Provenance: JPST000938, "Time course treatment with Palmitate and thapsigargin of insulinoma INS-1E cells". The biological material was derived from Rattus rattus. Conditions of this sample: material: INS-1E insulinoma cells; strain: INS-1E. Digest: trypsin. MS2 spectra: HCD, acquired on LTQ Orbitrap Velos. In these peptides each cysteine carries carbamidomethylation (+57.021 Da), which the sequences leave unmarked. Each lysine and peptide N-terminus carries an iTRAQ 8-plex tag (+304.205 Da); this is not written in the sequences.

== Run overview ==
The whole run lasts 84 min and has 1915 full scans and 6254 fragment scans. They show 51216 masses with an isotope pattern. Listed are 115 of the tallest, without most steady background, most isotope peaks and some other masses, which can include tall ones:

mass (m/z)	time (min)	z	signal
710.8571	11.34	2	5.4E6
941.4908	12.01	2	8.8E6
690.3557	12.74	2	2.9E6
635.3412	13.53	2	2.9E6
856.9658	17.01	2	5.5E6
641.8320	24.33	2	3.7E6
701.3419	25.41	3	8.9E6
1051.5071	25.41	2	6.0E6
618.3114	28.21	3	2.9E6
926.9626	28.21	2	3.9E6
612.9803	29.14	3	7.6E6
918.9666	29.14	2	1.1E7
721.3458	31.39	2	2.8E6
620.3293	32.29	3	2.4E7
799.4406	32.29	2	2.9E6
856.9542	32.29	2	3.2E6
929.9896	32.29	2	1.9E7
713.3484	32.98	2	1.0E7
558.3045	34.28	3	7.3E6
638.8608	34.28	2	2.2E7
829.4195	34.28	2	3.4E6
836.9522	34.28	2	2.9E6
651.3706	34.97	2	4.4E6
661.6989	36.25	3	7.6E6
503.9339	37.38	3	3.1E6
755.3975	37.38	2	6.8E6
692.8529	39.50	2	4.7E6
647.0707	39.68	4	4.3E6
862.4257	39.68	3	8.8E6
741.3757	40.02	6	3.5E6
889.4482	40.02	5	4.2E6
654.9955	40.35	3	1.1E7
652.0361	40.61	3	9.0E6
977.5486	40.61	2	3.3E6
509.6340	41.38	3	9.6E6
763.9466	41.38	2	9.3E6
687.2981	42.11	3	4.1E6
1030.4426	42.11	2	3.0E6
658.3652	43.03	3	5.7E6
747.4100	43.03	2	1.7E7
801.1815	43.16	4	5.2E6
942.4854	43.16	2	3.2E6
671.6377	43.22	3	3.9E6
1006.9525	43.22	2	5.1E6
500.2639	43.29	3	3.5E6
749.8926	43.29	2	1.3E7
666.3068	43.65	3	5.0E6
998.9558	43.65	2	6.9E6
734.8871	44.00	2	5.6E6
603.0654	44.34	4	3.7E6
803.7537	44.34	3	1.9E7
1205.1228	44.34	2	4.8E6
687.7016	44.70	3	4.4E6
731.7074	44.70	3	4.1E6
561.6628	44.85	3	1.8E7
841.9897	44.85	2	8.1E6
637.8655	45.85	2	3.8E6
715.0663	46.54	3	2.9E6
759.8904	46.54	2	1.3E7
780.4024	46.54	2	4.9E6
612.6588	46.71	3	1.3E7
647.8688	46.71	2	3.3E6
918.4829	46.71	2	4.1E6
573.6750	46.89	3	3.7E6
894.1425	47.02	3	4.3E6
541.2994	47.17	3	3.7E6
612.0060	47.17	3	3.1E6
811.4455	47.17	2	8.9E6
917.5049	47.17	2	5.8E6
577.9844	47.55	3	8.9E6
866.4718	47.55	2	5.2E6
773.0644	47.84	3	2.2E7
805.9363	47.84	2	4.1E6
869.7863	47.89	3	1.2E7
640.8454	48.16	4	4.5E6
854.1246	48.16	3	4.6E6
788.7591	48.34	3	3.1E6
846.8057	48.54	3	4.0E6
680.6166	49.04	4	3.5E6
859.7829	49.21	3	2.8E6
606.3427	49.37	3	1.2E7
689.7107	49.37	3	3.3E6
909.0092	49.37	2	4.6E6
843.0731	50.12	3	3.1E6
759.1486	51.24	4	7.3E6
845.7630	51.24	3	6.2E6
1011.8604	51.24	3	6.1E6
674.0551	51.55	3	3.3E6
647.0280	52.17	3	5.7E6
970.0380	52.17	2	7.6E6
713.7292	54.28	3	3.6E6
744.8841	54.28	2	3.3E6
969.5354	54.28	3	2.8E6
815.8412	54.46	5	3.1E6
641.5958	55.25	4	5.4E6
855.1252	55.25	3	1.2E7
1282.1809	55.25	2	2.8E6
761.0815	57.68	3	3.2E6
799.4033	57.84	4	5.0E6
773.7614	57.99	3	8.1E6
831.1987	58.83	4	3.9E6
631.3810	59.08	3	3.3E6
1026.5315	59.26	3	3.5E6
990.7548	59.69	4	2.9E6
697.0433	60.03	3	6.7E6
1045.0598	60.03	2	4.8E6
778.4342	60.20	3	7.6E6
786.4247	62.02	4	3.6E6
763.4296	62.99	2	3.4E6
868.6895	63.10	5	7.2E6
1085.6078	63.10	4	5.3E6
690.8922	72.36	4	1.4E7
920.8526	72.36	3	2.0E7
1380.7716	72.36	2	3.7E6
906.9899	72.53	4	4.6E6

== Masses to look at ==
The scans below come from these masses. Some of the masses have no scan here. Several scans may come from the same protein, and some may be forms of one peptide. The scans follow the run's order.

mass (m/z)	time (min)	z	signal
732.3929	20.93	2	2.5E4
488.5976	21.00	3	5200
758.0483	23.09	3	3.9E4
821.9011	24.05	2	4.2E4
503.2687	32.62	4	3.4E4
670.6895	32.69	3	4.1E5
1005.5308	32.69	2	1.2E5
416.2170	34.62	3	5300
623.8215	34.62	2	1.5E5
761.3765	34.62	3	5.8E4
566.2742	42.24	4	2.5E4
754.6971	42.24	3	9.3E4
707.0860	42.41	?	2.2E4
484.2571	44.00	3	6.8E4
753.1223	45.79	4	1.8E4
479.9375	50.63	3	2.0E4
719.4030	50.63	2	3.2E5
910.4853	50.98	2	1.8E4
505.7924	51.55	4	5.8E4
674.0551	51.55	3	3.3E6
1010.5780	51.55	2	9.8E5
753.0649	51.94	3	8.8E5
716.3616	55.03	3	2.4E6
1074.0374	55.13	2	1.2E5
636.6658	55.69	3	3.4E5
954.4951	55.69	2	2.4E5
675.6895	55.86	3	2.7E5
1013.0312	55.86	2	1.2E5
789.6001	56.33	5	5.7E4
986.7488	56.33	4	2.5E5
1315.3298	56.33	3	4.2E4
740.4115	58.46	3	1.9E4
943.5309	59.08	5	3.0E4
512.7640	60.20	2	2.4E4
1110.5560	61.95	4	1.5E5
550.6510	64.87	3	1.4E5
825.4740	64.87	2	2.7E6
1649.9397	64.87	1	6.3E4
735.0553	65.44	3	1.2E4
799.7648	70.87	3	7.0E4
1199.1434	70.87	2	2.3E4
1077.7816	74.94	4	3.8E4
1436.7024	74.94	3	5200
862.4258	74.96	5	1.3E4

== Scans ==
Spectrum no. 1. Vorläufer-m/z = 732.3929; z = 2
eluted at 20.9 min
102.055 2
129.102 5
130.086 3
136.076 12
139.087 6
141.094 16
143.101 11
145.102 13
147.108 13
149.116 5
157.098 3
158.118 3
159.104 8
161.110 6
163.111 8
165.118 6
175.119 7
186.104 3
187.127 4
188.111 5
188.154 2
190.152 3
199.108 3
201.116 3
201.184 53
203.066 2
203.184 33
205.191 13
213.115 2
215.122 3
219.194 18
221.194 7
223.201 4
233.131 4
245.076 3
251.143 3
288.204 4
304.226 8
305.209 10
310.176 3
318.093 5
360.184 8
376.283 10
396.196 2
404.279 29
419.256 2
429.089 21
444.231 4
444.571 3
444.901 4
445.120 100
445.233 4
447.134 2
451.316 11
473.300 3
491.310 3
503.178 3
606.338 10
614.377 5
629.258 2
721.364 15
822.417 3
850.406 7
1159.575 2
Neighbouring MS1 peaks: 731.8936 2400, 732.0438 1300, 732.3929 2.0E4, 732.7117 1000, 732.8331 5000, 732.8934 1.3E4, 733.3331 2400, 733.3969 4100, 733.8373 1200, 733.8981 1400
Top candidate: VSDDEYK
Match probability: 99%
Source protein: Metal transporter (Cnnm3, D4ACK7, Rattus norvegicus)
Peak annotations: 404.279 b1, 721.364 b4, 136.076 imm. Y, 451.316 y1, 305.209 intact tag, 606.338 b3, 376.283 a1, 850.406 b5, 614.377 y2, 491.310 b2, 473.300 b2-H2O, 822.417 a5, 102.055 imm. E

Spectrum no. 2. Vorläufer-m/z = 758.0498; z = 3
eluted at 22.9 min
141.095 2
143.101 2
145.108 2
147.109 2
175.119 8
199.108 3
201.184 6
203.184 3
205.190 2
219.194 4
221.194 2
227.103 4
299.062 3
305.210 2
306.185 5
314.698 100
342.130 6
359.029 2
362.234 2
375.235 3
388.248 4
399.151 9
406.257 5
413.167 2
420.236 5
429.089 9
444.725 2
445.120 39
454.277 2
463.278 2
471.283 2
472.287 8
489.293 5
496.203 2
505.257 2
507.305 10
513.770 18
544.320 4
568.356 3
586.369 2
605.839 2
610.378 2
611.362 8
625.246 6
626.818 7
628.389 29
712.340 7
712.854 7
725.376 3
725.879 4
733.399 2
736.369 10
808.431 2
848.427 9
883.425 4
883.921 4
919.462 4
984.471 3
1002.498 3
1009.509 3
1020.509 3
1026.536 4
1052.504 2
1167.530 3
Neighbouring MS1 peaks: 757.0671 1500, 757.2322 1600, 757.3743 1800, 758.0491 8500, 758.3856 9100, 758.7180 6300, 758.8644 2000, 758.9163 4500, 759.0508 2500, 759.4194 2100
Top candidate: not identified

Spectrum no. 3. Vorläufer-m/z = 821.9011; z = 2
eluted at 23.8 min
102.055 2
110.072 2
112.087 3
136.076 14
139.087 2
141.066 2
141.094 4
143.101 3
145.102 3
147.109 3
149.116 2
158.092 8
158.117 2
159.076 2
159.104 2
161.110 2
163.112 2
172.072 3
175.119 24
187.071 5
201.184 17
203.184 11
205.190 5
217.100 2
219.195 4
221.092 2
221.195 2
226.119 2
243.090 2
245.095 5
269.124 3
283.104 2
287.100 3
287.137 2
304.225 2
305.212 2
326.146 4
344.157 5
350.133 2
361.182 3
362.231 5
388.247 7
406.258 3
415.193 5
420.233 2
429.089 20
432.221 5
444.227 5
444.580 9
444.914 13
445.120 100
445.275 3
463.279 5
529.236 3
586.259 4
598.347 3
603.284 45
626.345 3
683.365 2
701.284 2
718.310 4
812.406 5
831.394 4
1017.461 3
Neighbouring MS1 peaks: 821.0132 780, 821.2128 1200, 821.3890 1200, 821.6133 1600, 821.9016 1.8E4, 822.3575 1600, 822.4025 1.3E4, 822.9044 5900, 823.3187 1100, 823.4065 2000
Top candidate: TGYGEIN(deam)GNAGER
Match probability: 99%
Source protein: Nuclear FMR1 interacting protein 2 (Nufip2, A0ABK0LC18, Rattus norvegicus)
Peak annotations: 603.284 y6, 175.119 y1, 136.076 imm. Y, 158.092 y1-NH3, 812.406 b5, 344.157 y3-NH3, 463.279 b2, 432.221 y4, 415.193 y4-NH3, 718.310 y7, 831.394 y8, 586.259 y6-NH3, 445.275 b2-H2O, 1017.461 y10, 361.182 y3, 406.258 b1, 598.347 a3, 112.087 imm. R-NH3, 626.345 b3, 287.100 internal N(deam)GN, 529.236 y5-NH3, 683.365 b4, 287.137 y2-NH3, 350.133 internal YGE, 102.055 imm. E, 701.284 y7-NH3, 305.212 intact tag

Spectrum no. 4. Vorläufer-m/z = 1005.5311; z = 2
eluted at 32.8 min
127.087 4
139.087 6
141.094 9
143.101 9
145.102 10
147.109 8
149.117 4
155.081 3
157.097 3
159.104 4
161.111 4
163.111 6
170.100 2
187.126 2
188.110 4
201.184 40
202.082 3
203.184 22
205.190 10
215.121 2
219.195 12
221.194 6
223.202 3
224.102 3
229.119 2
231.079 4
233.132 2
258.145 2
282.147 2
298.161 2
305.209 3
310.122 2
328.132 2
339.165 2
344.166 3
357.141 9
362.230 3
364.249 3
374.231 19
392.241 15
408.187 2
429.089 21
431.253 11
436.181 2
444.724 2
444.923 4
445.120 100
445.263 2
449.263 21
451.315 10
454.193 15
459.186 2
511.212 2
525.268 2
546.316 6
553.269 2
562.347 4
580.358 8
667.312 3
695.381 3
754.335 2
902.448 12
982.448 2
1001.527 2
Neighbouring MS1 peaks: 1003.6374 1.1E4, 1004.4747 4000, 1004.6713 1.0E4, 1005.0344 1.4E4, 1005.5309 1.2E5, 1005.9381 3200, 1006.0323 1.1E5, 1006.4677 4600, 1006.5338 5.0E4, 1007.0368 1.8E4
Top candidate: SGPPSGDVNSLDEK
Match probability: 99%
Source protein: A-kinase anchor protein 13 (Akap13, F1M3G7, Rattus norvegicus)
Peak annotations: 449.263 b2, 392.241 b1, 902.448 b7, 431.253 b2-H2O, 451.315 y1, 580.358 y2, 546.316 b3, 562.347 y2-H2O, 305.209 intact tag, 364.249 a1, 695.381 y3

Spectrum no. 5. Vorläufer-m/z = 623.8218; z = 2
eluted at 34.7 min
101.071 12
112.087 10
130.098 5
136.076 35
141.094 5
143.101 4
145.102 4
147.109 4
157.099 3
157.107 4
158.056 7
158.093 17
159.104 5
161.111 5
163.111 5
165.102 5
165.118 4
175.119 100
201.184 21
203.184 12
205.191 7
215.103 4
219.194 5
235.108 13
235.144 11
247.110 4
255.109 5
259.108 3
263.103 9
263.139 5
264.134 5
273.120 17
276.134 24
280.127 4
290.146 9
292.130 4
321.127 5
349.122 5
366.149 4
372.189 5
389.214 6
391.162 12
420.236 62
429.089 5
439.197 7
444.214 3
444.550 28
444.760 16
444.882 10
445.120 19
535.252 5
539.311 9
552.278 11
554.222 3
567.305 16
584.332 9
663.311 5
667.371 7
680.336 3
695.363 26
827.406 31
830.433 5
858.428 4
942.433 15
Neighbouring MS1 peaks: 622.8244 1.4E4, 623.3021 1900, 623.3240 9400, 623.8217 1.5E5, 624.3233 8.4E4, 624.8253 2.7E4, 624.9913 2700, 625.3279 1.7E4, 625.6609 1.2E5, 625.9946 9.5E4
Top candidate: DFQYVDR
Match probability: 99%
Source protein: Epsin-1 (Epn1, O88339, Rattus norvegicus)
Peak annotations: 175.119 y1, 420.236 b1, 136.076 imm. Y, 827.406 y6, 695.363 b3, 276.134 internal FQ, 273.120 y2-NH3, 158.093 y1-NH3, 567.305 b2, 101.071 imm. Q, 235.144 internal YV-CO, 552.278 y4, 112.087 imm. R-NH3, 290.146 y2, 539.311 a2, 439.197 internal FQY, 667.371 a3, 389.214 y3, 372.189 y3-NH3, 663.311 y5-NH3, 264.134 internal QY-CO, 535.252 y4-NH3, 830.433 a4, 263.139 internal YV, 292.130 internal QY, 215.103 internal VD, 858.428 b4, 157.107 y1-H2O, 680.336 y5

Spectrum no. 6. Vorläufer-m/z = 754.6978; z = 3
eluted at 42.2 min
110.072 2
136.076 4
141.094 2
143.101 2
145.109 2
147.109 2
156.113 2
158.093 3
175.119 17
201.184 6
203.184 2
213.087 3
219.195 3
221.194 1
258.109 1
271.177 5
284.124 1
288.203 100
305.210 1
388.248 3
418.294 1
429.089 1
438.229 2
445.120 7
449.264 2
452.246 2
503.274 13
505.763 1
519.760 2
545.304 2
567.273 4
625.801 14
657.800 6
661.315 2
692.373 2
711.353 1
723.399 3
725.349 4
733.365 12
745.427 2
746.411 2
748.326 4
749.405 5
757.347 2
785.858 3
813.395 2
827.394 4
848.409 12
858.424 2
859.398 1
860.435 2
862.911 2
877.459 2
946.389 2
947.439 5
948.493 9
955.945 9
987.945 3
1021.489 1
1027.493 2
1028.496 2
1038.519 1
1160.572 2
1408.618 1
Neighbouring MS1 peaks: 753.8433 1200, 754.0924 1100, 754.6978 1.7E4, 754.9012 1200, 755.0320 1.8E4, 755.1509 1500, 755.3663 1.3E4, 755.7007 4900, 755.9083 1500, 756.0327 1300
Top candidate: M(ox)DSREYPDAQGFAADIR
Match probability: 99%
Source protein: Brd3 protein (Brd3, A0A0G2K5C4, Rattus norvegicus)
Peak annotations: 288.203 y2, 175.119 y1, 503.274 b2-CH4SO, 733.365 prec-CH4SO+++, 848.409 y15++, 948.493 y9, 657.800 b8++, 749.405 y7, 271.177 y2-NH3, 136.076 imm. Y, 567.273 b2, 987.945 b15++, 213.087 internal PD, 785.858 b11++, 158.093 y1-NH3, 545.304 y5, 1160.572 y11, 746.411 b4-CH4SO, 877.459 y8, 757.347 b10++, 860.435 y8-NH3, 452.246 b1, 692.373 y6, 859.398 b12++, 305.210 intact tag, 284.124 internal PDA, 258.109 internal AAD, 1038.519 b6-CH4SO

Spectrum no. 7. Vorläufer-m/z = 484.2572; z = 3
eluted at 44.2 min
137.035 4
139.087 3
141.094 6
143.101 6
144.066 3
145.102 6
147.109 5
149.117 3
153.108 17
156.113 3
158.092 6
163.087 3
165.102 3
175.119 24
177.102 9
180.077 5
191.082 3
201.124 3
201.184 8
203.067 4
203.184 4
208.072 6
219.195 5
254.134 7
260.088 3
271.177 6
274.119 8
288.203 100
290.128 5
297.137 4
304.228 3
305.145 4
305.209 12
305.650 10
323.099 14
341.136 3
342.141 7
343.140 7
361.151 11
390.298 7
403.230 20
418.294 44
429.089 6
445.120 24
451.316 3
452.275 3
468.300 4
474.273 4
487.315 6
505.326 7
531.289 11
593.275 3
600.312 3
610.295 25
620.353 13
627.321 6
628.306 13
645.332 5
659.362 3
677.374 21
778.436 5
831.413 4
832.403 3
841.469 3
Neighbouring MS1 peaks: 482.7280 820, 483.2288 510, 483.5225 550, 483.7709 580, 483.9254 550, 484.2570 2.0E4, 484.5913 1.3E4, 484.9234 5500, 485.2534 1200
Top candidate: no reliable match

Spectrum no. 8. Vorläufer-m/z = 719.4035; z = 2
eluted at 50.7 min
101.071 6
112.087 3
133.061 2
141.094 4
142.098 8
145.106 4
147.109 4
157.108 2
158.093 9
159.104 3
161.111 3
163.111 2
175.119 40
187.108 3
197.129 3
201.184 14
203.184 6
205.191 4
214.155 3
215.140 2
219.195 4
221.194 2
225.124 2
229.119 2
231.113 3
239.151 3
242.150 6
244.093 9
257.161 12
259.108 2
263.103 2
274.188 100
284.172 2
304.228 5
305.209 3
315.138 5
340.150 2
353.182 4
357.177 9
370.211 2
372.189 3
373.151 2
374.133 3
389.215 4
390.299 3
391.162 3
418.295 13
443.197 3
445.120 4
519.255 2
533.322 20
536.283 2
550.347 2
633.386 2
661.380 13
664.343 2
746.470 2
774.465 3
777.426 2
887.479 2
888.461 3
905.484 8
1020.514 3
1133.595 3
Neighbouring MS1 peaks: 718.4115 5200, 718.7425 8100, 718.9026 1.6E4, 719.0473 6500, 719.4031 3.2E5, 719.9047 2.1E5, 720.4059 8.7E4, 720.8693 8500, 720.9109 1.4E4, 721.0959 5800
Top candidate: LDQLQFDVR
Match probability: 99%
Source protein: non-specific serine/threonine protein kinase (Mink1, F1LN69, Rattus norvegicus)
Peak annotations: 274.188 y2, 175.119 y1, 533.322 b2, 661.380 b3, 418.295 b1, 257.161 y2-NH3, 357.177 internal DQL, 158.093 y1-NH3, 244.093 internal DQ, 905.484 y7, 101.071 imm. Q, 242.150 internal QL, 389.215 y3, 391.162 internal QFD, 214.155 internal QL-CO, 888.461 y7-NH3, 372.189 y3-NH3, 390.299 a1, 305.209 intact tag, 774.465 b4, 112.087 imm. R-NH3, 1020.514 y8, 263.103 internal FD, 633.386 a3, 664.343 y5, 777.426 y6, 519.255 y4-NH3, 157.108 y1-H2O, 746.470 a4, 536.283 y4, 887.479 y7-H2O, 370.211 internal QLQ

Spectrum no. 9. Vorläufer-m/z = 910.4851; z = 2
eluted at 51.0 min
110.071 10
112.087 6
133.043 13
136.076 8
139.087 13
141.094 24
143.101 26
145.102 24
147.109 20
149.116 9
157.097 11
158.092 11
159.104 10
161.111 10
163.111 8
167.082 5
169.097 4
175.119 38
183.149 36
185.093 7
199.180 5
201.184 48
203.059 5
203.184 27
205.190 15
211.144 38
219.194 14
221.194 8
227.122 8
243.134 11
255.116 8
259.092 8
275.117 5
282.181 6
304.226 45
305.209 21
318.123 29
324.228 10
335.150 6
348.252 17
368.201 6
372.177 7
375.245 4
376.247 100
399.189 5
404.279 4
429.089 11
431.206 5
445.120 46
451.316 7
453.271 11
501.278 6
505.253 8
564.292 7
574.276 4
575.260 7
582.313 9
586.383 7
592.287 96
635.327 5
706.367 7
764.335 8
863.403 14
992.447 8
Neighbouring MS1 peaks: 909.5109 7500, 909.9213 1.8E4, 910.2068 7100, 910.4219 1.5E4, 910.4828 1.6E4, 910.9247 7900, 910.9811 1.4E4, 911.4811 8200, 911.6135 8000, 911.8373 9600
Top candidate: APLIEEVGDSGLCR
Match probability: 90%
Source protein: Protein SHQ1 homolog (Shq1, B4F784, Rattus norvegicus)
Peak annotations: 376.247 b1, 592.287 y5, 175.119 y1, 318.123 y2-NH3, 305.209 intact tag, 348.252 a1, 863.403 y8, 133.043 imm. C(cam), 158.092 y1-NH3, 453.271 internal PLIE, 324.228 internal PLI, 582.313 internal PLIEE, 764.335 y7, 992.447 y9, 505.253 y4, 372.177 internal IEE, 575.260 y5-NH3, 586.383 b3, 112.087 imm. R-NH3, 335.150 y2, 431.206 y3-NH3, 574.276 y5-H2O

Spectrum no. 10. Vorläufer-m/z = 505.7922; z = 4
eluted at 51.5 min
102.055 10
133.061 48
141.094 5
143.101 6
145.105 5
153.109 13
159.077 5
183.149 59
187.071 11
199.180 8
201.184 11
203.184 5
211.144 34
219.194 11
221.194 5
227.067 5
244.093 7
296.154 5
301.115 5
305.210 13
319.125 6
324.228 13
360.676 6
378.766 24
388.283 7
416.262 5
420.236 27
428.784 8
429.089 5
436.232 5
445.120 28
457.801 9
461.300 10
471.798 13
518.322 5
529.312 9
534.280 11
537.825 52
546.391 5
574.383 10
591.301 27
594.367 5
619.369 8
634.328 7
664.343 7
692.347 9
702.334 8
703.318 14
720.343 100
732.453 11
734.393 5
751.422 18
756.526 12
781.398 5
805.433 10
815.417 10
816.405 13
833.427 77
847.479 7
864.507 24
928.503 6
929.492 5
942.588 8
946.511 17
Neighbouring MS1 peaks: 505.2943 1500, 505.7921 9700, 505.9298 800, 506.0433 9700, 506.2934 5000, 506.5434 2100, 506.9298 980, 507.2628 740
Top candidate: DNGELLPILKGEN
Match probability: 99%
Source protein: Glutaredoxin-3 (Glrx3, Q9JLZ1, Rattus norvegicus)
Peak annotations: 720.343 b4, 833.427 b5, 183.149 internal LP-CO, 537.825 y7++, 133.061 y1, 211.144 internal LP, 420.236 b1, 591.301 b3, 864.507 y5, 751.422 y4, 946.511 b6, 703.318 b4-NH3, 816.405 b5-NH3, 324.228 internal LLP, 305.210 intact tag, 756.526 internal PILK, 187.071 internal GE, 732.453 internal LKGE, 534.280 b2, 805.433 a5, 815.417 b5-H2O, 102.055 imm. E, 529.312 y7-NH3++, 692.347 a4, 619.369 internal KGE, 702.334 b4-H2O, 942.588 internal PILKGE, 244.093 y2-H2O, 847.479 y5-NH3, 928.503 b6-H2O, 319.125 y3, 734.393 y4-NH3, 546.391 internal LK, 301.115 y3-H2O, 594.367 y8++, 929.492 b6-NH3, 159.077 internal GE-CO

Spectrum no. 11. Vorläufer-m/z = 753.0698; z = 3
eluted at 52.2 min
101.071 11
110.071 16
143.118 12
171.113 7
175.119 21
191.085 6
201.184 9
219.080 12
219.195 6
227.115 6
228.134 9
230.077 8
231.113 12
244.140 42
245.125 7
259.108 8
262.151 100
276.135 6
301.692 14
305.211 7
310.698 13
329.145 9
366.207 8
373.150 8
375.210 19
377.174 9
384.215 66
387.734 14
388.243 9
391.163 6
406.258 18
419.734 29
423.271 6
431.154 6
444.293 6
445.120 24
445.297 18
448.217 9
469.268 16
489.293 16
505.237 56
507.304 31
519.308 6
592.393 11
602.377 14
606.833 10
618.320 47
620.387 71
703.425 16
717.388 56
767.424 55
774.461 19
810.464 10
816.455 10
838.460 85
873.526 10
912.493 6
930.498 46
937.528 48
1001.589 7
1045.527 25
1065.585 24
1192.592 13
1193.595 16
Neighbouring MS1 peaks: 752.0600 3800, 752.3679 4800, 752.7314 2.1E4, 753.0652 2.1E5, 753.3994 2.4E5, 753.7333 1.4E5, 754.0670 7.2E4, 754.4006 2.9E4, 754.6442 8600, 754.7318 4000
Top candidate: not identified

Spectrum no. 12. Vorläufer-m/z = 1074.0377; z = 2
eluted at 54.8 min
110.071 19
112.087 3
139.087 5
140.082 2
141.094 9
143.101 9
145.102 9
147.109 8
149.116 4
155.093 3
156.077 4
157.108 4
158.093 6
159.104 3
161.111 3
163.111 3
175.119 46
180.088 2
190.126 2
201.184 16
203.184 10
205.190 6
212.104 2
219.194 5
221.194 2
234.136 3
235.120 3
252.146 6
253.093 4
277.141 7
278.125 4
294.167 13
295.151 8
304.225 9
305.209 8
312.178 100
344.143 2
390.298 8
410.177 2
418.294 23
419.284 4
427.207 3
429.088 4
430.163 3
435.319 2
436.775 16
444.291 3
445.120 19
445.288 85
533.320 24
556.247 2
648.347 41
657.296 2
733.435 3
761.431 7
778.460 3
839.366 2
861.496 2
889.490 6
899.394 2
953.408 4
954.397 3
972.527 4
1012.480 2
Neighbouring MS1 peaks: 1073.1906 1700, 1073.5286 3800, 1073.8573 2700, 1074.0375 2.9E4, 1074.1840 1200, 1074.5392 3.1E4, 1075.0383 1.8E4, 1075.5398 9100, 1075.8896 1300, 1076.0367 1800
Top candidate: IDDLQM(ox)VLNQTEDHR
Match probability: 99%
Source protein: V-type proton ATPase 116 kDa subunit a 1 (Atp6v0a1, P25286, Rattus norvegicus)
Peak annotations: 312.178 y2, 175.119 y1, 648.347 b3, 533.320 b2, 418.294 b1, 110.071 imm. H, 294.167 y2-H2O, 305.209 intact tag, 390.298 a1, 295.151 y2-NH3, 761.431 b4, 158.093 y1-NH3, 889.490 b5, 972.527 b6-CH4SO, 157.108 y1-H2O, 253.093 internal DH, 733.435 a4, 427.207 y3, 112.087 imm. R-NH3, 657.296 y5, 556.247 y4, 899.394 y7, 1012.480 y8, 344.143 internal DDL, 410.177 y3-NH3, 861.496 a5

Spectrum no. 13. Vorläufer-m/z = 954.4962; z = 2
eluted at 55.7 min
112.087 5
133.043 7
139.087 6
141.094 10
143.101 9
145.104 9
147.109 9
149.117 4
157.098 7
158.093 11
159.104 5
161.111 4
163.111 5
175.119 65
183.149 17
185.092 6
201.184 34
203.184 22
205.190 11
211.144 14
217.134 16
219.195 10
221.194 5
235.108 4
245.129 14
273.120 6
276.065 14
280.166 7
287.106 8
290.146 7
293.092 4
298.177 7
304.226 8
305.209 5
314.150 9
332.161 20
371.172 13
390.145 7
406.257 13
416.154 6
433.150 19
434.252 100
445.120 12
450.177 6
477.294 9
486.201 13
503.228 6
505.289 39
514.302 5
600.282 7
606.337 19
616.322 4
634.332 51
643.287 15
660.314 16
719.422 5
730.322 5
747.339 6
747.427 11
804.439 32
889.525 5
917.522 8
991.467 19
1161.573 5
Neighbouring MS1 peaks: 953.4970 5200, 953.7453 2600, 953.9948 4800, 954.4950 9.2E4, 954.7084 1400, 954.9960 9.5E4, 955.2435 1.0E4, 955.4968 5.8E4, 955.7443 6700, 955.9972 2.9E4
Top candidate: EAELGLPFSPLCDR
Match probability: 99%
Source protein: Dual specificity calcium/calmodulin-dependent 3',5'-cyclic nucleotide phosphodiesterase 1B (Pde1b, Q01066, Rattus norvegicus) (or a close relative)
Peak annotations: 434.252 b1, 175.119 y1, 634.332 b3, 505.289 b2, 804.439 b5, 332.161 internal PFS, 991.467 y8, 433.150 y3-NH3, 606.337 a3, 183.149 internal LP-CO, 660.314 y5, 217.134 internal PF-CO, 643.287 y5-NH3, 245.129 internal PF, 211.144 internal LP, 276.065 internal CD, 406.257 a1, 371.172 internal PLC, 486.201 internal PLCD, 158.093 y1-NH3, 747.427 b4, 314.150 internal PFS-H2O, 477.294 a2, 917.522 b6, 133.043 imm. C(cam), 157.098 internal SP-CO, 280.166 internal SPL-H2O, 290.146 y2, 298.177 internal SPL, 747.339 y6, 185.092 internal SP, 273.120 y2-NH3, 450.177 y3, 112.087 imm. R-NH3, 305.209 intact tag, 730.322 y6-NH3, 719.422 a4, 1161.573 y10, 889.525 a6, 616.322 b3-H2O, 235.108 internal FS

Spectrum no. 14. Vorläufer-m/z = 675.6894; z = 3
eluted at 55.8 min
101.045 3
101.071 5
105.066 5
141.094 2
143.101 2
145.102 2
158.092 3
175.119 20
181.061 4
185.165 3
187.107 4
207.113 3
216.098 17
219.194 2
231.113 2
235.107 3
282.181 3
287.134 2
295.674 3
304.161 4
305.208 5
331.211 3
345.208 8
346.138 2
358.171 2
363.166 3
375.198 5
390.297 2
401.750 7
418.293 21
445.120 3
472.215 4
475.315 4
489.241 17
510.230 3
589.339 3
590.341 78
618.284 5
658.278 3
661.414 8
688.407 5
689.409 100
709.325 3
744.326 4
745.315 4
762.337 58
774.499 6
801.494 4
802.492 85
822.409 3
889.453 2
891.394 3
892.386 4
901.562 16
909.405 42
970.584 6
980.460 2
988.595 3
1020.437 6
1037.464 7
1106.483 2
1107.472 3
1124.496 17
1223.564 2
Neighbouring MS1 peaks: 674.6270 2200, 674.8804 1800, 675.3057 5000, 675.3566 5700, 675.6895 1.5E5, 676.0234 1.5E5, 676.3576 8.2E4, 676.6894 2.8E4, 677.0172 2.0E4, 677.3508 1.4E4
Top candidate: IGDVLVSQFSGENAER
Match probability: 99%
Source protein: A-kinase anchor protein 13 (Akap13, F1M3G7, Rattus norvegicus)
Peak annotations: 689.409 b4, 802.492 b5, 590.341 b3, 762.337 y7, 909.405 y8, 418.293 b1, 175.119 y1, 1124.496 y10, 489.241 y4, 216.098 internal SQ, 901.562 b6, 661.414 a4, 1037.464 y9, 1020.437 y9-NH3, 774.499 a5, 970.584 b7-H2O, 101.071 imm. Q, 618.284 y5, 375.198 y3, 305.208 intact tag, 472.215 y4-NH3, 187.107 internal VS, 304.161 y2, 475.315 b2, 744.326 y7-H2O, 745.315 y7-NH3, 892.386 y8-NH3, 891.394 y8-H2O, 158.092 y1-NH3, 1107.472 y10-NH3, 510.230 y9-H2O++, 988.595 b7, 235.107 internal FS, 363.166 internal SQF, 658.278 y6-NH3, 207.113 internal FS-CO, 390.297 a1, 1223.564 y11, 287.134 y2-NH3, 1106.483 y10-H2O, 358.171 y3-NH3

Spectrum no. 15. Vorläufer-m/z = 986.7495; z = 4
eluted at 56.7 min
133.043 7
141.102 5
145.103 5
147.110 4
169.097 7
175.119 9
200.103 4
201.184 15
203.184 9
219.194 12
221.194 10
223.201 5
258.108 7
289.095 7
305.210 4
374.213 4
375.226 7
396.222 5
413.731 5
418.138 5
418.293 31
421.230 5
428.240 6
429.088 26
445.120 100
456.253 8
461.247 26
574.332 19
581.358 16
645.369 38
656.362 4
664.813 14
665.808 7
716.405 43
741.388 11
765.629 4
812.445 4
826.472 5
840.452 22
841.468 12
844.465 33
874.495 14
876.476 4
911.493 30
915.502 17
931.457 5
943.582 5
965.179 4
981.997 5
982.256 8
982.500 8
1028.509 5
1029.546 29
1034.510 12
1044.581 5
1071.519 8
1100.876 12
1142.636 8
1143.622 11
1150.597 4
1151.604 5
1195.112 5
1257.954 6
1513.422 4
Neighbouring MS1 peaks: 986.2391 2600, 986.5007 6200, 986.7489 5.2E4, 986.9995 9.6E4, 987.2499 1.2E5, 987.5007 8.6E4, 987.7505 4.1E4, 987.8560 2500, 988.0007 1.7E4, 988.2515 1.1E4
Top candidate: IYCVACQELDSDVDKDNPALNAQAALSQAR
Match probability: 99%
Source protein: Mammary tumor virus receptor 2, isoform CRA_a (Znrd2, A6HZ96, Rattus norvegicus)
Peak annotations: 716.405 y7, 645.369 y6, 844.465 y8, 418.293 b1, 911.493 b5, 1029.546 y10, 461.247 y4, 840.452 b4, 574.332 y5, 915.502 y9, 581.358 b2, 841.468 b4 13C, 1143.622 y11 13C, 741.388 b3, 175.119 y1, 1071.519 b6, 982.500 prec-NH3++++, 1142.636 y11, 982.256 prec-H2O++++, 289.095 internal CQ, 258.108 internal QE, 133.043 imm. C(cam), 169.097 internal PA, 141.102 internal PA-CO, 418.138 internal CQE, 413.731 y8-H2O++, 396.222 internal NPAL, 200.103 internal AQ, 305.210 intact tag, 374.213 y3

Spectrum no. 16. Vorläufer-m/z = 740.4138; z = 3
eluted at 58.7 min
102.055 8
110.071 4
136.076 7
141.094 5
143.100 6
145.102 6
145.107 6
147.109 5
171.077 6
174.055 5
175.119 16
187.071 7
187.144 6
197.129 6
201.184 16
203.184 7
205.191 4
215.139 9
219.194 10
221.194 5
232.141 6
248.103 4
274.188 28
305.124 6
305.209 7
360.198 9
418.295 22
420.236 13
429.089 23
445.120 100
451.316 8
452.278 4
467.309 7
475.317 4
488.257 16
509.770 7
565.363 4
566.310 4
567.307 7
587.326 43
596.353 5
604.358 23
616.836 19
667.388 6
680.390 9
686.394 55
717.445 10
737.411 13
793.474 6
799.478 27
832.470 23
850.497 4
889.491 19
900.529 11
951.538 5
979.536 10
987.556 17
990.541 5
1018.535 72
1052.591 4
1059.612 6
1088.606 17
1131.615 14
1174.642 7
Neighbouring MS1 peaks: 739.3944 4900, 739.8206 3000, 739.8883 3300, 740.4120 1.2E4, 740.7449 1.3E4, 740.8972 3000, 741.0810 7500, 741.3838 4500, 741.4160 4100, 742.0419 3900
Top candidate: LGELDGEITSTLVVQQGR
Match probability: 99%
Source protein: ADAM metallopeptidase domain 22 (Adam22, A0A8I5Y6E8, Rattus norvegicus)
Peak annotations: 1018.535 b7, 686.394 y6, 587.326 y5, 799.478 y7, 604.358 b3, 832.470 b5, 418.295 b1, 889.491 b6, 987.556 y9, 1088.606 y10, 175.119 y1, 488.257 y4, 1131.615 b8, 900.529 y8, 717.445 b4, 215.139 internal IT, 360.198 y3, 102.055 imm. E, 187.071 internal GE, 305.209 intact tag, 232.141 y2, 197.129 internal IT-H2O, 187.144 internal IT-CO, 990.541 a7, 475.317 b2

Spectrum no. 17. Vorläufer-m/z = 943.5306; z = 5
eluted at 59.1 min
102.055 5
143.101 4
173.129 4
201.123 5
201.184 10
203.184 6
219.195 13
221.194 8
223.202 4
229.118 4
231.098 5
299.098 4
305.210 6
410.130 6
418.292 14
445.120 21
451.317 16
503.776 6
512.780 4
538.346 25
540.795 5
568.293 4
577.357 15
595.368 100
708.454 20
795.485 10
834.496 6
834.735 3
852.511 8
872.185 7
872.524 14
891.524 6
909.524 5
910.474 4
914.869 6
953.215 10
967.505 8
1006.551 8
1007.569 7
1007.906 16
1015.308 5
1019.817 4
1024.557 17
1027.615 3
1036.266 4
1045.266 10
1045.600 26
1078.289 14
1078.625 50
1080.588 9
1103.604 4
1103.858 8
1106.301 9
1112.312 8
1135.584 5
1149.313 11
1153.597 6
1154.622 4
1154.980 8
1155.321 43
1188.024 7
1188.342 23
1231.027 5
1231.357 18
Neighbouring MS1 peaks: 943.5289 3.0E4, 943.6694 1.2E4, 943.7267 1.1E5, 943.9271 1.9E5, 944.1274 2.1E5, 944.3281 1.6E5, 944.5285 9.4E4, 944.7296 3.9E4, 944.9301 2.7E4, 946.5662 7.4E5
Top candidate: IYVDDGLISLQVKEKGADYLVTEVENGGSLGSK
Match probability: 99%
Source protein: Pyruvate kinase PKM (Pkm, P11980, Rattus norvegicus)
Peak annotations: 595.368 y3, 1078.625 b21+++ 13C, 1045.600 b20+++ 13C, 538.346 y2, 1188.342 b24+++ 13C, 708.454 y4, 1231.357 b25+++ 13C, 451.317 y1, 1007.906 b19+++ 13C, 577.357 y3-H2O, 1078.289 b21+++, 872.524 b15+++ 13C, 418.292 b1, 953.215 b18+++, 1045.266 b20+++, 1080.588 b7, 852.511 y6, 1154.980 b23+++, 967.505 b6, 1006.551 y8-NH3, 1007.569 b19+++, 872.185 b15+++, 1188.024 b24+++, 834.496 y6-H2O, 891.524 y7-H2O, 503.776 y8-NH3++, 914.869 b17+++, 305.210 intact tag, 1135.584 y9-NH3, 1231.027 b25+++, 201.123 internal IS, 102.055 imm. E, 231.098 internal TE, 909.524 y7, 173.129 internal IS-CO, 910.474 b5, 568.293 y9-NH3++, 229.118 internal EV

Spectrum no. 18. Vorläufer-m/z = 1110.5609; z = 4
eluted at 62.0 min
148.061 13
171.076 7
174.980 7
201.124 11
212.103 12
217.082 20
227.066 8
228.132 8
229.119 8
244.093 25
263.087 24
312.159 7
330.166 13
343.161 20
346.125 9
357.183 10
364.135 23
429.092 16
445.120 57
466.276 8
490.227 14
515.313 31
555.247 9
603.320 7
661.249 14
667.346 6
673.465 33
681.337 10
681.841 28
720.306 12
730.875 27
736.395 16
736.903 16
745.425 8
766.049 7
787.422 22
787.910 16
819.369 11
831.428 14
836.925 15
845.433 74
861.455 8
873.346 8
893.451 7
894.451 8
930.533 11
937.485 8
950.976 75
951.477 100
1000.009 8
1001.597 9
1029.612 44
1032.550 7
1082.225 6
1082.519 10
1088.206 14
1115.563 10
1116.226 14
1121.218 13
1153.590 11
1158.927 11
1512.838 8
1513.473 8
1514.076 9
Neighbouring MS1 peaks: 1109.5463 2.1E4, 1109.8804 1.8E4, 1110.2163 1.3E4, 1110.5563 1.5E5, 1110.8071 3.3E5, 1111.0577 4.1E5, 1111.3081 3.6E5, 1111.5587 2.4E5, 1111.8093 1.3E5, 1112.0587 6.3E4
Top candidate: RVLPCVPSEEW(diox)PNPPTLQEAGLSHTEVLFVQDLTDE
Match probability: 40%
Source protein: FAS-associated factor 2 (Faf2, Q5BK32, Rattus norvegicus), if the peptide is right
Peak annotations: 951.477 b13++ 13C, 950.976 b13++, 845.433 b11++, 1029.612 b6, 673.465 b3, 515.313 b6++, 263.087 y2, 364.135 y3, 343.161 internal VQD, 736.903 b10++ 13C, 736.395 b10++, 836.925 b11-NH3++, 661.249 internal PSEEW(diox), 490.227 internal FVQD, 330.166 internal TEV, 148.061 y1, 720.306 y6, 819.369 y7, 930.533 b5, 346.125 y3-H2O, 312.159 internal TEV-H2O

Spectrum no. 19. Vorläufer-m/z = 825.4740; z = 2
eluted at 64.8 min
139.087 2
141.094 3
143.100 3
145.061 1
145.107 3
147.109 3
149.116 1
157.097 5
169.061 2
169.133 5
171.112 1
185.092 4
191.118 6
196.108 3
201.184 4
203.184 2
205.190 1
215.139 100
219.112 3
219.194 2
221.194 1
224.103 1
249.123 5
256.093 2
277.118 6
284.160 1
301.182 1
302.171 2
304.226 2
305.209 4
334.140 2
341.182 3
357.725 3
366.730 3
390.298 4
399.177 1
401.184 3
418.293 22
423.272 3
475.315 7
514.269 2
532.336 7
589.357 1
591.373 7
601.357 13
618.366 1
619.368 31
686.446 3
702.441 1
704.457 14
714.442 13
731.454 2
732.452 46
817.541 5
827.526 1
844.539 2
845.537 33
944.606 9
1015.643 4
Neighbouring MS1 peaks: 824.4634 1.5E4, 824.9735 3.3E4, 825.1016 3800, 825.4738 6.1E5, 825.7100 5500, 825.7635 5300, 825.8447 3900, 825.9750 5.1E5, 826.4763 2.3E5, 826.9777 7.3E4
Top candidate: LGGSLIVAFEGSPV
Match probability: 99%
Source protein: Destrin (Dstn, Q7M0E3, Rattus norvegicus)
Peak annotations: 215.139 y2, 732.452 b5, 845.537 b6, 619.368 b4, 418.293 b1, 704.457 a5, 601.357 b4-H2O, 714.442 b5-H2O, 944.606 b7, 532.336 b3, 475.315 b2, 591.373 a4, 277.118 internal FE, 191.118 internal AF-CO, 817.541 a6, 249.123 internal FE-CO, 157.097 internal SP-CO, 305.209 intact tag, 1015.643 b8, 390.298 a1, 185.092 internal SP, 219.112 internal AF, 341.182 y4-H2O, 302.171 y3, 334.140 internal FEG, 145.061 internal GS, 284.160 y3-H2O, 827.526 b6-H2O, 171.112 internal VA

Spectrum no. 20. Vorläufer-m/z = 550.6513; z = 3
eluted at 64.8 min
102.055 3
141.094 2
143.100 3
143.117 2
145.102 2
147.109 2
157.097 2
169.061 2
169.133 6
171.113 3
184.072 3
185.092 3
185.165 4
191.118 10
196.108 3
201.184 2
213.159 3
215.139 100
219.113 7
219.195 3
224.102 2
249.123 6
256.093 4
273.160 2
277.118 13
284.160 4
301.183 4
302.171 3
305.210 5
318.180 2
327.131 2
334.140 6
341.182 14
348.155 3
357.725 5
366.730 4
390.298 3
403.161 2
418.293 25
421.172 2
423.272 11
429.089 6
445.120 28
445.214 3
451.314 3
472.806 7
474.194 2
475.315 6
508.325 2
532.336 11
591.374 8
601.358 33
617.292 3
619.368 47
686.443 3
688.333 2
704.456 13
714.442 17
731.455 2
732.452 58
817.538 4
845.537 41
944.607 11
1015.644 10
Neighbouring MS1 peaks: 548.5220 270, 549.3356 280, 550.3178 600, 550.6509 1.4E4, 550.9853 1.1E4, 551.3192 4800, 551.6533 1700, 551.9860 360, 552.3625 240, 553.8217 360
Same neutral mass as scan 19, at another charge and at about the same time. The peaks in common include that scan's b3, b4, b5, b6, b7, b8, y2 and y3.
Top candidate: LGGSLIVAFEGSPV
Match probability: 99%
Source protein: Destrin (Dstn, Q7M0E3, Rattus norvegicus)
Peak annotations: 215.139 y2, 732.452 b5, 619.368 b4, 845.537 b6, 601.358 b4-H2O, 418.293 b1, 714.442 b5-H2O, 341.182 y4-H2O, 704.456 a5, 277.118 internal FE, 944.607 b7, 532.336 b3, 1015.644 b8, 191.118 internal AF-CO, 591.374 a4, 219.113 internal AF, 475.315 b2, 334.140 internal FEG, 249.123 internal FE-CO, 305.210 intact tag, 284.160 y3-H2O, 185.165 internal IV-CO, 817.538 a6, 171.113 internal VA, 185.092 internal SP, 302.171 y3, 348.155 internal AFE, 390.298 a1, 102.055 imm. E, 213.159 internal IV, 617.292 y6-H2O, 143.117 internal VA-CO, 318.180 internal VAF, 688.333 y7-H2O, 157.097 internal SP-CO, 421.172 internal FEGS

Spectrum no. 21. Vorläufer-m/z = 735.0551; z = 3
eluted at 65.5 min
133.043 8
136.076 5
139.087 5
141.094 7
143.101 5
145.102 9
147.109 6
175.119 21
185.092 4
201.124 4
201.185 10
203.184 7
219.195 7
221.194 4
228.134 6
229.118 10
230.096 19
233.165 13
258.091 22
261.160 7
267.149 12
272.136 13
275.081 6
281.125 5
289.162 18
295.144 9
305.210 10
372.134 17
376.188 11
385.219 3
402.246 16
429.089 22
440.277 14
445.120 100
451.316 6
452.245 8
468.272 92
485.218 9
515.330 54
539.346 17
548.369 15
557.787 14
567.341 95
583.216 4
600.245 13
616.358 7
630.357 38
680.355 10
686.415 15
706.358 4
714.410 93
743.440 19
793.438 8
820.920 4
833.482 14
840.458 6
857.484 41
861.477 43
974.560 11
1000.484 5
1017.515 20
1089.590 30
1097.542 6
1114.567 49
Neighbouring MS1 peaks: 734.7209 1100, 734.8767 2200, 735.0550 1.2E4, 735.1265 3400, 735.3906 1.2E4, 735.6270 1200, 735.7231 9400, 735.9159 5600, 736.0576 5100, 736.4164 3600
Top candidate: YVFFLDPCNLDLINR
Match probability: 99%
Source protein: Choline transporter-like protein 1 (Slc44a1, Q8VII6, Rattus norvegicus)
Peak annotations: 567.341 b2, 714.410 b3, 468.272 b1, 515.330 y4, 1114.567 y9, 861.477 b4, 857.484 y7, 630.357 y5, 1089.590 b6, 258.091 internal PC, 175.119 y1, 1017.515 y8, 230.096 internal PC-CO, 743.440 y6, 289.162 y2, 539.346 a2, 372.134 internal PCN, 402.246 y3, 686.415 a3, 557.787 y9++, 440.277 a1, 833.482 a4, 600.245 internal PCNLD, 233.165 internal FL-CO, 272.136 y2-NH3, 267.149 internal FF-CO, 376.188 internal FLD, 974.560 b5, 305.210 intact tag, 229.118 internal LD, 295.144 internal FF, 485.218 internal PCNL, 133.043 imm. C(cam), 261.160 internal FL, 1097.542 y9-NH3, 275.081 internal CN, 840.458 y7-NH3, 228.134 internal NL, 1000.484 y8-NH3, 136.076 imm. Y, 201.124 internal LD-CO, 385.219 y3-NH3

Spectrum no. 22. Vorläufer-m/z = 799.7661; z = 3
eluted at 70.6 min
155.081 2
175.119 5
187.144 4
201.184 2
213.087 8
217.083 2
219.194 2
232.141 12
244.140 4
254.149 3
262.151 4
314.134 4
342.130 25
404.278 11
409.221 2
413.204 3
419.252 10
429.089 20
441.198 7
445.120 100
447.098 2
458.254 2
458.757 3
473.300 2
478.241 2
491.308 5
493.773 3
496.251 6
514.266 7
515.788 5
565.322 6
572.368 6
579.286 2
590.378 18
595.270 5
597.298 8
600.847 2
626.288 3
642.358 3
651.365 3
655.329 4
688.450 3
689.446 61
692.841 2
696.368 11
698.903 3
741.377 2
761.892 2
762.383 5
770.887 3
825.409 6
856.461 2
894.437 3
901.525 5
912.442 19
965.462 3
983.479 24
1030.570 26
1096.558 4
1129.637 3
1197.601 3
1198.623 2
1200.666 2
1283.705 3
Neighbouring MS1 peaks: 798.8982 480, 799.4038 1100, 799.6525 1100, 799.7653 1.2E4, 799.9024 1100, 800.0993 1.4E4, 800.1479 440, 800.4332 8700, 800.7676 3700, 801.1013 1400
Top candidate: VSVVPDEVATIASEVTSFSR
Match probability: 99%
Source protein: FAD synthase (rCG_62600, A6J6F7, Rattus norvegicus)
Peak annotations: 689.446 b4, 1030.570 b7, 342.130 internal PDE, 983.479 y9, 912.442 y8, 590.378 b3, 404.278 b1, 696.368 y6, 597.298 y5, 213.087 internal PD, 441.198 internal VPDE, 825.409 y7, 496.251 y4, 572.368 b3-H2O, 175.119 y1, 491.308 b2, 901.525 b6, 244.140 y2-H2O, 262.151 y2, 1096.558 y10, 1129.637 b8, 894.437 y8-H2O, 413.204 y7++, 965.462 y9-H2O, 1283.705 b10-H2O, 1197.601 y11, 1198.623 y11 13C, 579.286 y5-H2O, 409.221 y3, 473.300 b2-H2O, 217.083 internal SE, 478.241 y4-H2O, 1200.666 b9

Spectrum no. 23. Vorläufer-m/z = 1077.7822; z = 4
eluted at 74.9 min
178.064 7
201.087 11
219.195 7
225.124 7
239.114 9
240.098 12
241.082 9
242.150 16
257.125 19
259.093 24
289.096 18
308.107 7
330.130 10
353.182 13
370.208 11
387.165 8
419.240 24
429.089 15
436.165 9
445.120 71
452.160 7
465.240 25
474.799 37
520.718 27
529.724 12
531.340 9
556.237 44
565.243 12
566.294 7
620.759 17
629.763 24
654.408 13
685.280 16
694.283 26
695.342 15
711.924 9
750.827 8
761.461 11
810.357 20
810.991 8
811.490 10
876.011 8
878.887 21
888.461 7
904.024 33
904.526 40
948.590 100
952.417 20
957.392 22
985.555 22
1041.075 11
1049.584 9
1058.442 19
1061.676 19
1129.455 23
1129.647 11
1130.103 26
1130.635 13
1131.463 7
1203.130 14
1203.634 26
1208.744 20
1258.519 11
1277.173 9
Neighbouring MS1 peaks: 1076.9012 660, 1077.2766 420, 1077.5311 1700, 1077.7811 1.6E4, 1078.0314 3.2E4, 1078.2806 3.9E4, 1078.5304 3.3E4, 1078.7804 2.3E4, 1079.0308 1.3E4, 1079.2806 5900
Top candidate: CTEDM(ox)TAEELQQFFCQYGEVVDVFIPKPFR
Match probability: 99%
Source protein: TAR DNA-binding protein 43 (Tardbp, A0A8I6GLU8, Rattus norvegicus)
Peak annotations: 948.590 y5, 904.526 y13++ 13C, 474.799 y5++, 904.024 y13++, 1203.634 y17++ 13C, 465.240 b1, 259.093 internal EE, 419.240 y3, 985.555 y14++, 957.392 b5, 810.357 b4, 1208.744 y7, 1058.442 b6, 257.125 internal QQ, 1061.676 y6, 289.096 internal CQ, 242.150 internal LQ, 695.342 b3, 1203.130 y17++, 654.408 y8++, 1041.075 y15-NH3++, 201.087 internal AE, 1258.519 b8, 761.461 y10++, 370.208 internal LQQ, 330.130 internal AEE, 811.490 y11++ 13C, 436.165 internal FCQ, 531.340 y6++, 1049.584 y15++, 711.924 y9++, 241.082 internal EE-H2O, 810.991 y11++, 566.294 b2, 452.160 internal CQY, 308.107 internal FC

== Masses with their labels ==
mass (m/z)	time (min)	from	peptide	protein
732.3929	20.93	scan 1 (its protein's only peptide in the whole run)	VSDDEYK	Cnnm3 (rests on one peptide)
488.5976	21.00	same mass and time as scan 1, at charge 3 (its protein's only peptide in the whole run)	VSDDEYK	Cnnm3 (rests on one peptide)
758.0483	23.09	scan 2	unlabelled	-
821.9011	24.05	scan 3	TGYGEIN(deam)GNAGER	Nufip2
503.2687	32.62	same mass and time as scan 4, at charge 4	SGPPSGDVNSLDEK	Akap13
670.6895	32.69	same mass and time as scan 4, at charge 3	SGPPSGDVNSLDEK	Akap13
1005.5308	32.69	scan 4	SGPPSGDVNSLDEK	Akap13
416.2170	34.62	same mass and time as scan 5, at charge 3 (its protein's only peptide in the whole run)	DFQYVDR	Epn1 (rests on one peptide)
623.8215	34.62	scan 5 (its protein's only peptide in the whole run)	DFQYVDR	Epn1 (rests on one peptide)
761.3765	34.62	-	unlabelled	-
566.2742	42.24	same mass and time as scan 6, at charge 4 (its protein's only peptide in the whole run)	M(ox)DSREYPDAQGFAADIR	Brd3 (rests on one peptide)
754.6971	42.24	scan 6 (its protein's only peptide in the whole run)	M(ox)DSREYPDAQGFAADIR	Brd3 (rests on one peptide)
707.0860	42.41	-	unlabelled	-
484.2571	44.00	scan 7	unlabelled	-
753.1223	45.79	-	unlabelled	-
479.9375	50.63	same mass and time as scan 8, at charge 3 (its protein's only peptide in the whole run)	LDQLQFDVR	Mink1 (rests on one peptide)
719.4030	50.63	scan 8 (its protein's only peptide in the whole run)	LDQLQFDVR	Mink1 (rests on one peptide)
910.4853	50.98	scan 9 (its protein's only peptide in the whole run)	APLIEEVGDSGLCR	Shq1 (rests on one peptide)
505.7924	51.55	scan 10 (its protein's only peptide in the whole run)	DNGELLPILKGEN	Glrx3 (rests on one peptide)
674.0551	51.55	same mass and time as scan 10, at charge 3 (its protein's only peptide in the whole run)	DNGELLPILKGEN	Glrx3 (rests on one peptide)
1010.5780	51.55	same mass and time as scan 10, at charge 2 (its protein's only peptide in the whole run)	DNGELLPILKGEN	Glrx3 (rests on one peptide)
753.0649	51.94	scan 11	unlabelled	-
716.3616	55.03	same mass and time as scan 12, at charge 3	IDDLQM(ox)VLNQTEDHR	Atp6v0a1
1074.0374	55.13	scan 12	IDDLQM(ox)VLNQTEDHR	Atp6v0a1
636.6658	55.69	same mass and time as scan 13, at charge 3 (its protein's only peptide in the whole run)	EAELGLPFSPLCDR	Pde1b (or a close relative) (rests on one peptide)
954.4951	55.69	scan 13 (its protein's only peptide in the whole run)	EAELGLPFSPLCDR	Pde1b (or a close relative) (rests on one peptide)
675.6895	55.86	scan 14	IGDVLVSQFSGENAER	Akap13
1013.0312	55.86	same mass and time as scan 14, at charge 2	IGDVLVSQFSGENAER	Akap13
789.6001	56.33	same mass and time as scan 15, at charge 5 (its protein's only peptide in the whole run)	IYCVACQELDSDVDKDNPALNAQAALSQAR	Znrd2 (rests on one peptide)
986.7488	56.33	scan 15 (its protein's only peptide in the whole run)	IYCVACQELDSDVDKDNPALNAQAALSQAR	Znrd2 (rests on one peptide)
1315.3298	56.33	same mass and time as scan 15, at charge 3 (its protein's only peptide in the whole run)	IYCVACQELDSDVDKDNPALNAQAALSQAR	Znrd2 (rests on one peptide)
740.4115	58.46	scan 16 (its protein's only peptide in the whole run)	LGELDGEITSTLVVQQGR	Adam22 (rests on one peptide)
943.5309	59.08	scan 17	IYVDDGLISLQVKEKGADYLVTEVENGGSLGSK	Pkm
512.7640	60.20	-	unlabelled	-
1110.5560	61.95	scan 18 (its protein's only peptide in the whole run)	RVLPCVPSEEW(diox)PNPPTLQEAGLSHTEVLFVQDLTDE (only a guess)	Faf2, if the peptide is right (rests on one peptide)
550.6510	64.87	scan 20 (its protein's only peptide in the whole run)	LGGSLIVAFEGSPV	Dstn (rests on one peptide)
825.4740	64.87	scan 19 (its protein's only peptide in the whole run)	LGGSLIVAFEGSPV	Dstn (rests on one peptide)
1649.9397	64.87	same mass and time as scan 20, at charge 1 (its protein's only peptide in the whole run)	LGGSLIVAFEGSPV	Dstn (rests on one peptide)
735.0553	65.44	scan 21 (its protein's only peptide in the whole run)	YVFFLDPCNLDLINR	Slc44a1 (rests on one peptide)
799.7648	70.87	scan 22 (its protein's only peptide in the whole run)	VSVVPDEVATIASEVTSFSR	FAD synthase (A6J6F7) (rests on one peptide)
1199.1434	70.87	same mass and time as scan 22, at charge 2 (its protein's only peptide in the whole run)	VSVVPDEVATIASEVTSFSR	FAD synthase (A6J6F7) (rests on one peptide)
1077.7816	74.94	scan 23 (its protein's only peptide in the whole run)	CTEDM(ox)TAEELQQFFCQYGEVVDVFIPKPFR	Tardbp (rests on one peptide)
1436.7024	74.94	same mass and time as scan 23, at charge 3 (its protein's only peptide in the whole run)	CTEDM(ox)TAEELQQFFCQYGEVVDVFIPKPFR	Tardbp (rests on one peptide)
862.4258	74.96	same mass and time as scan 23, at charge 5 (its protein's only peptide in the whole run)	CTEDM(ox)TAEELQQFFCQYGEVVDVFIPKPFR	Tardbp (rests on one peptide)

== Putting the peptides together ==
- Scans 4 and 14: 2 peptides of A-kinase anchor protein 13 (Akap13, F1M3G7, Rattus norvegicus). These scans cover residues 122-135 and 2039-2054 of its 2760 residues.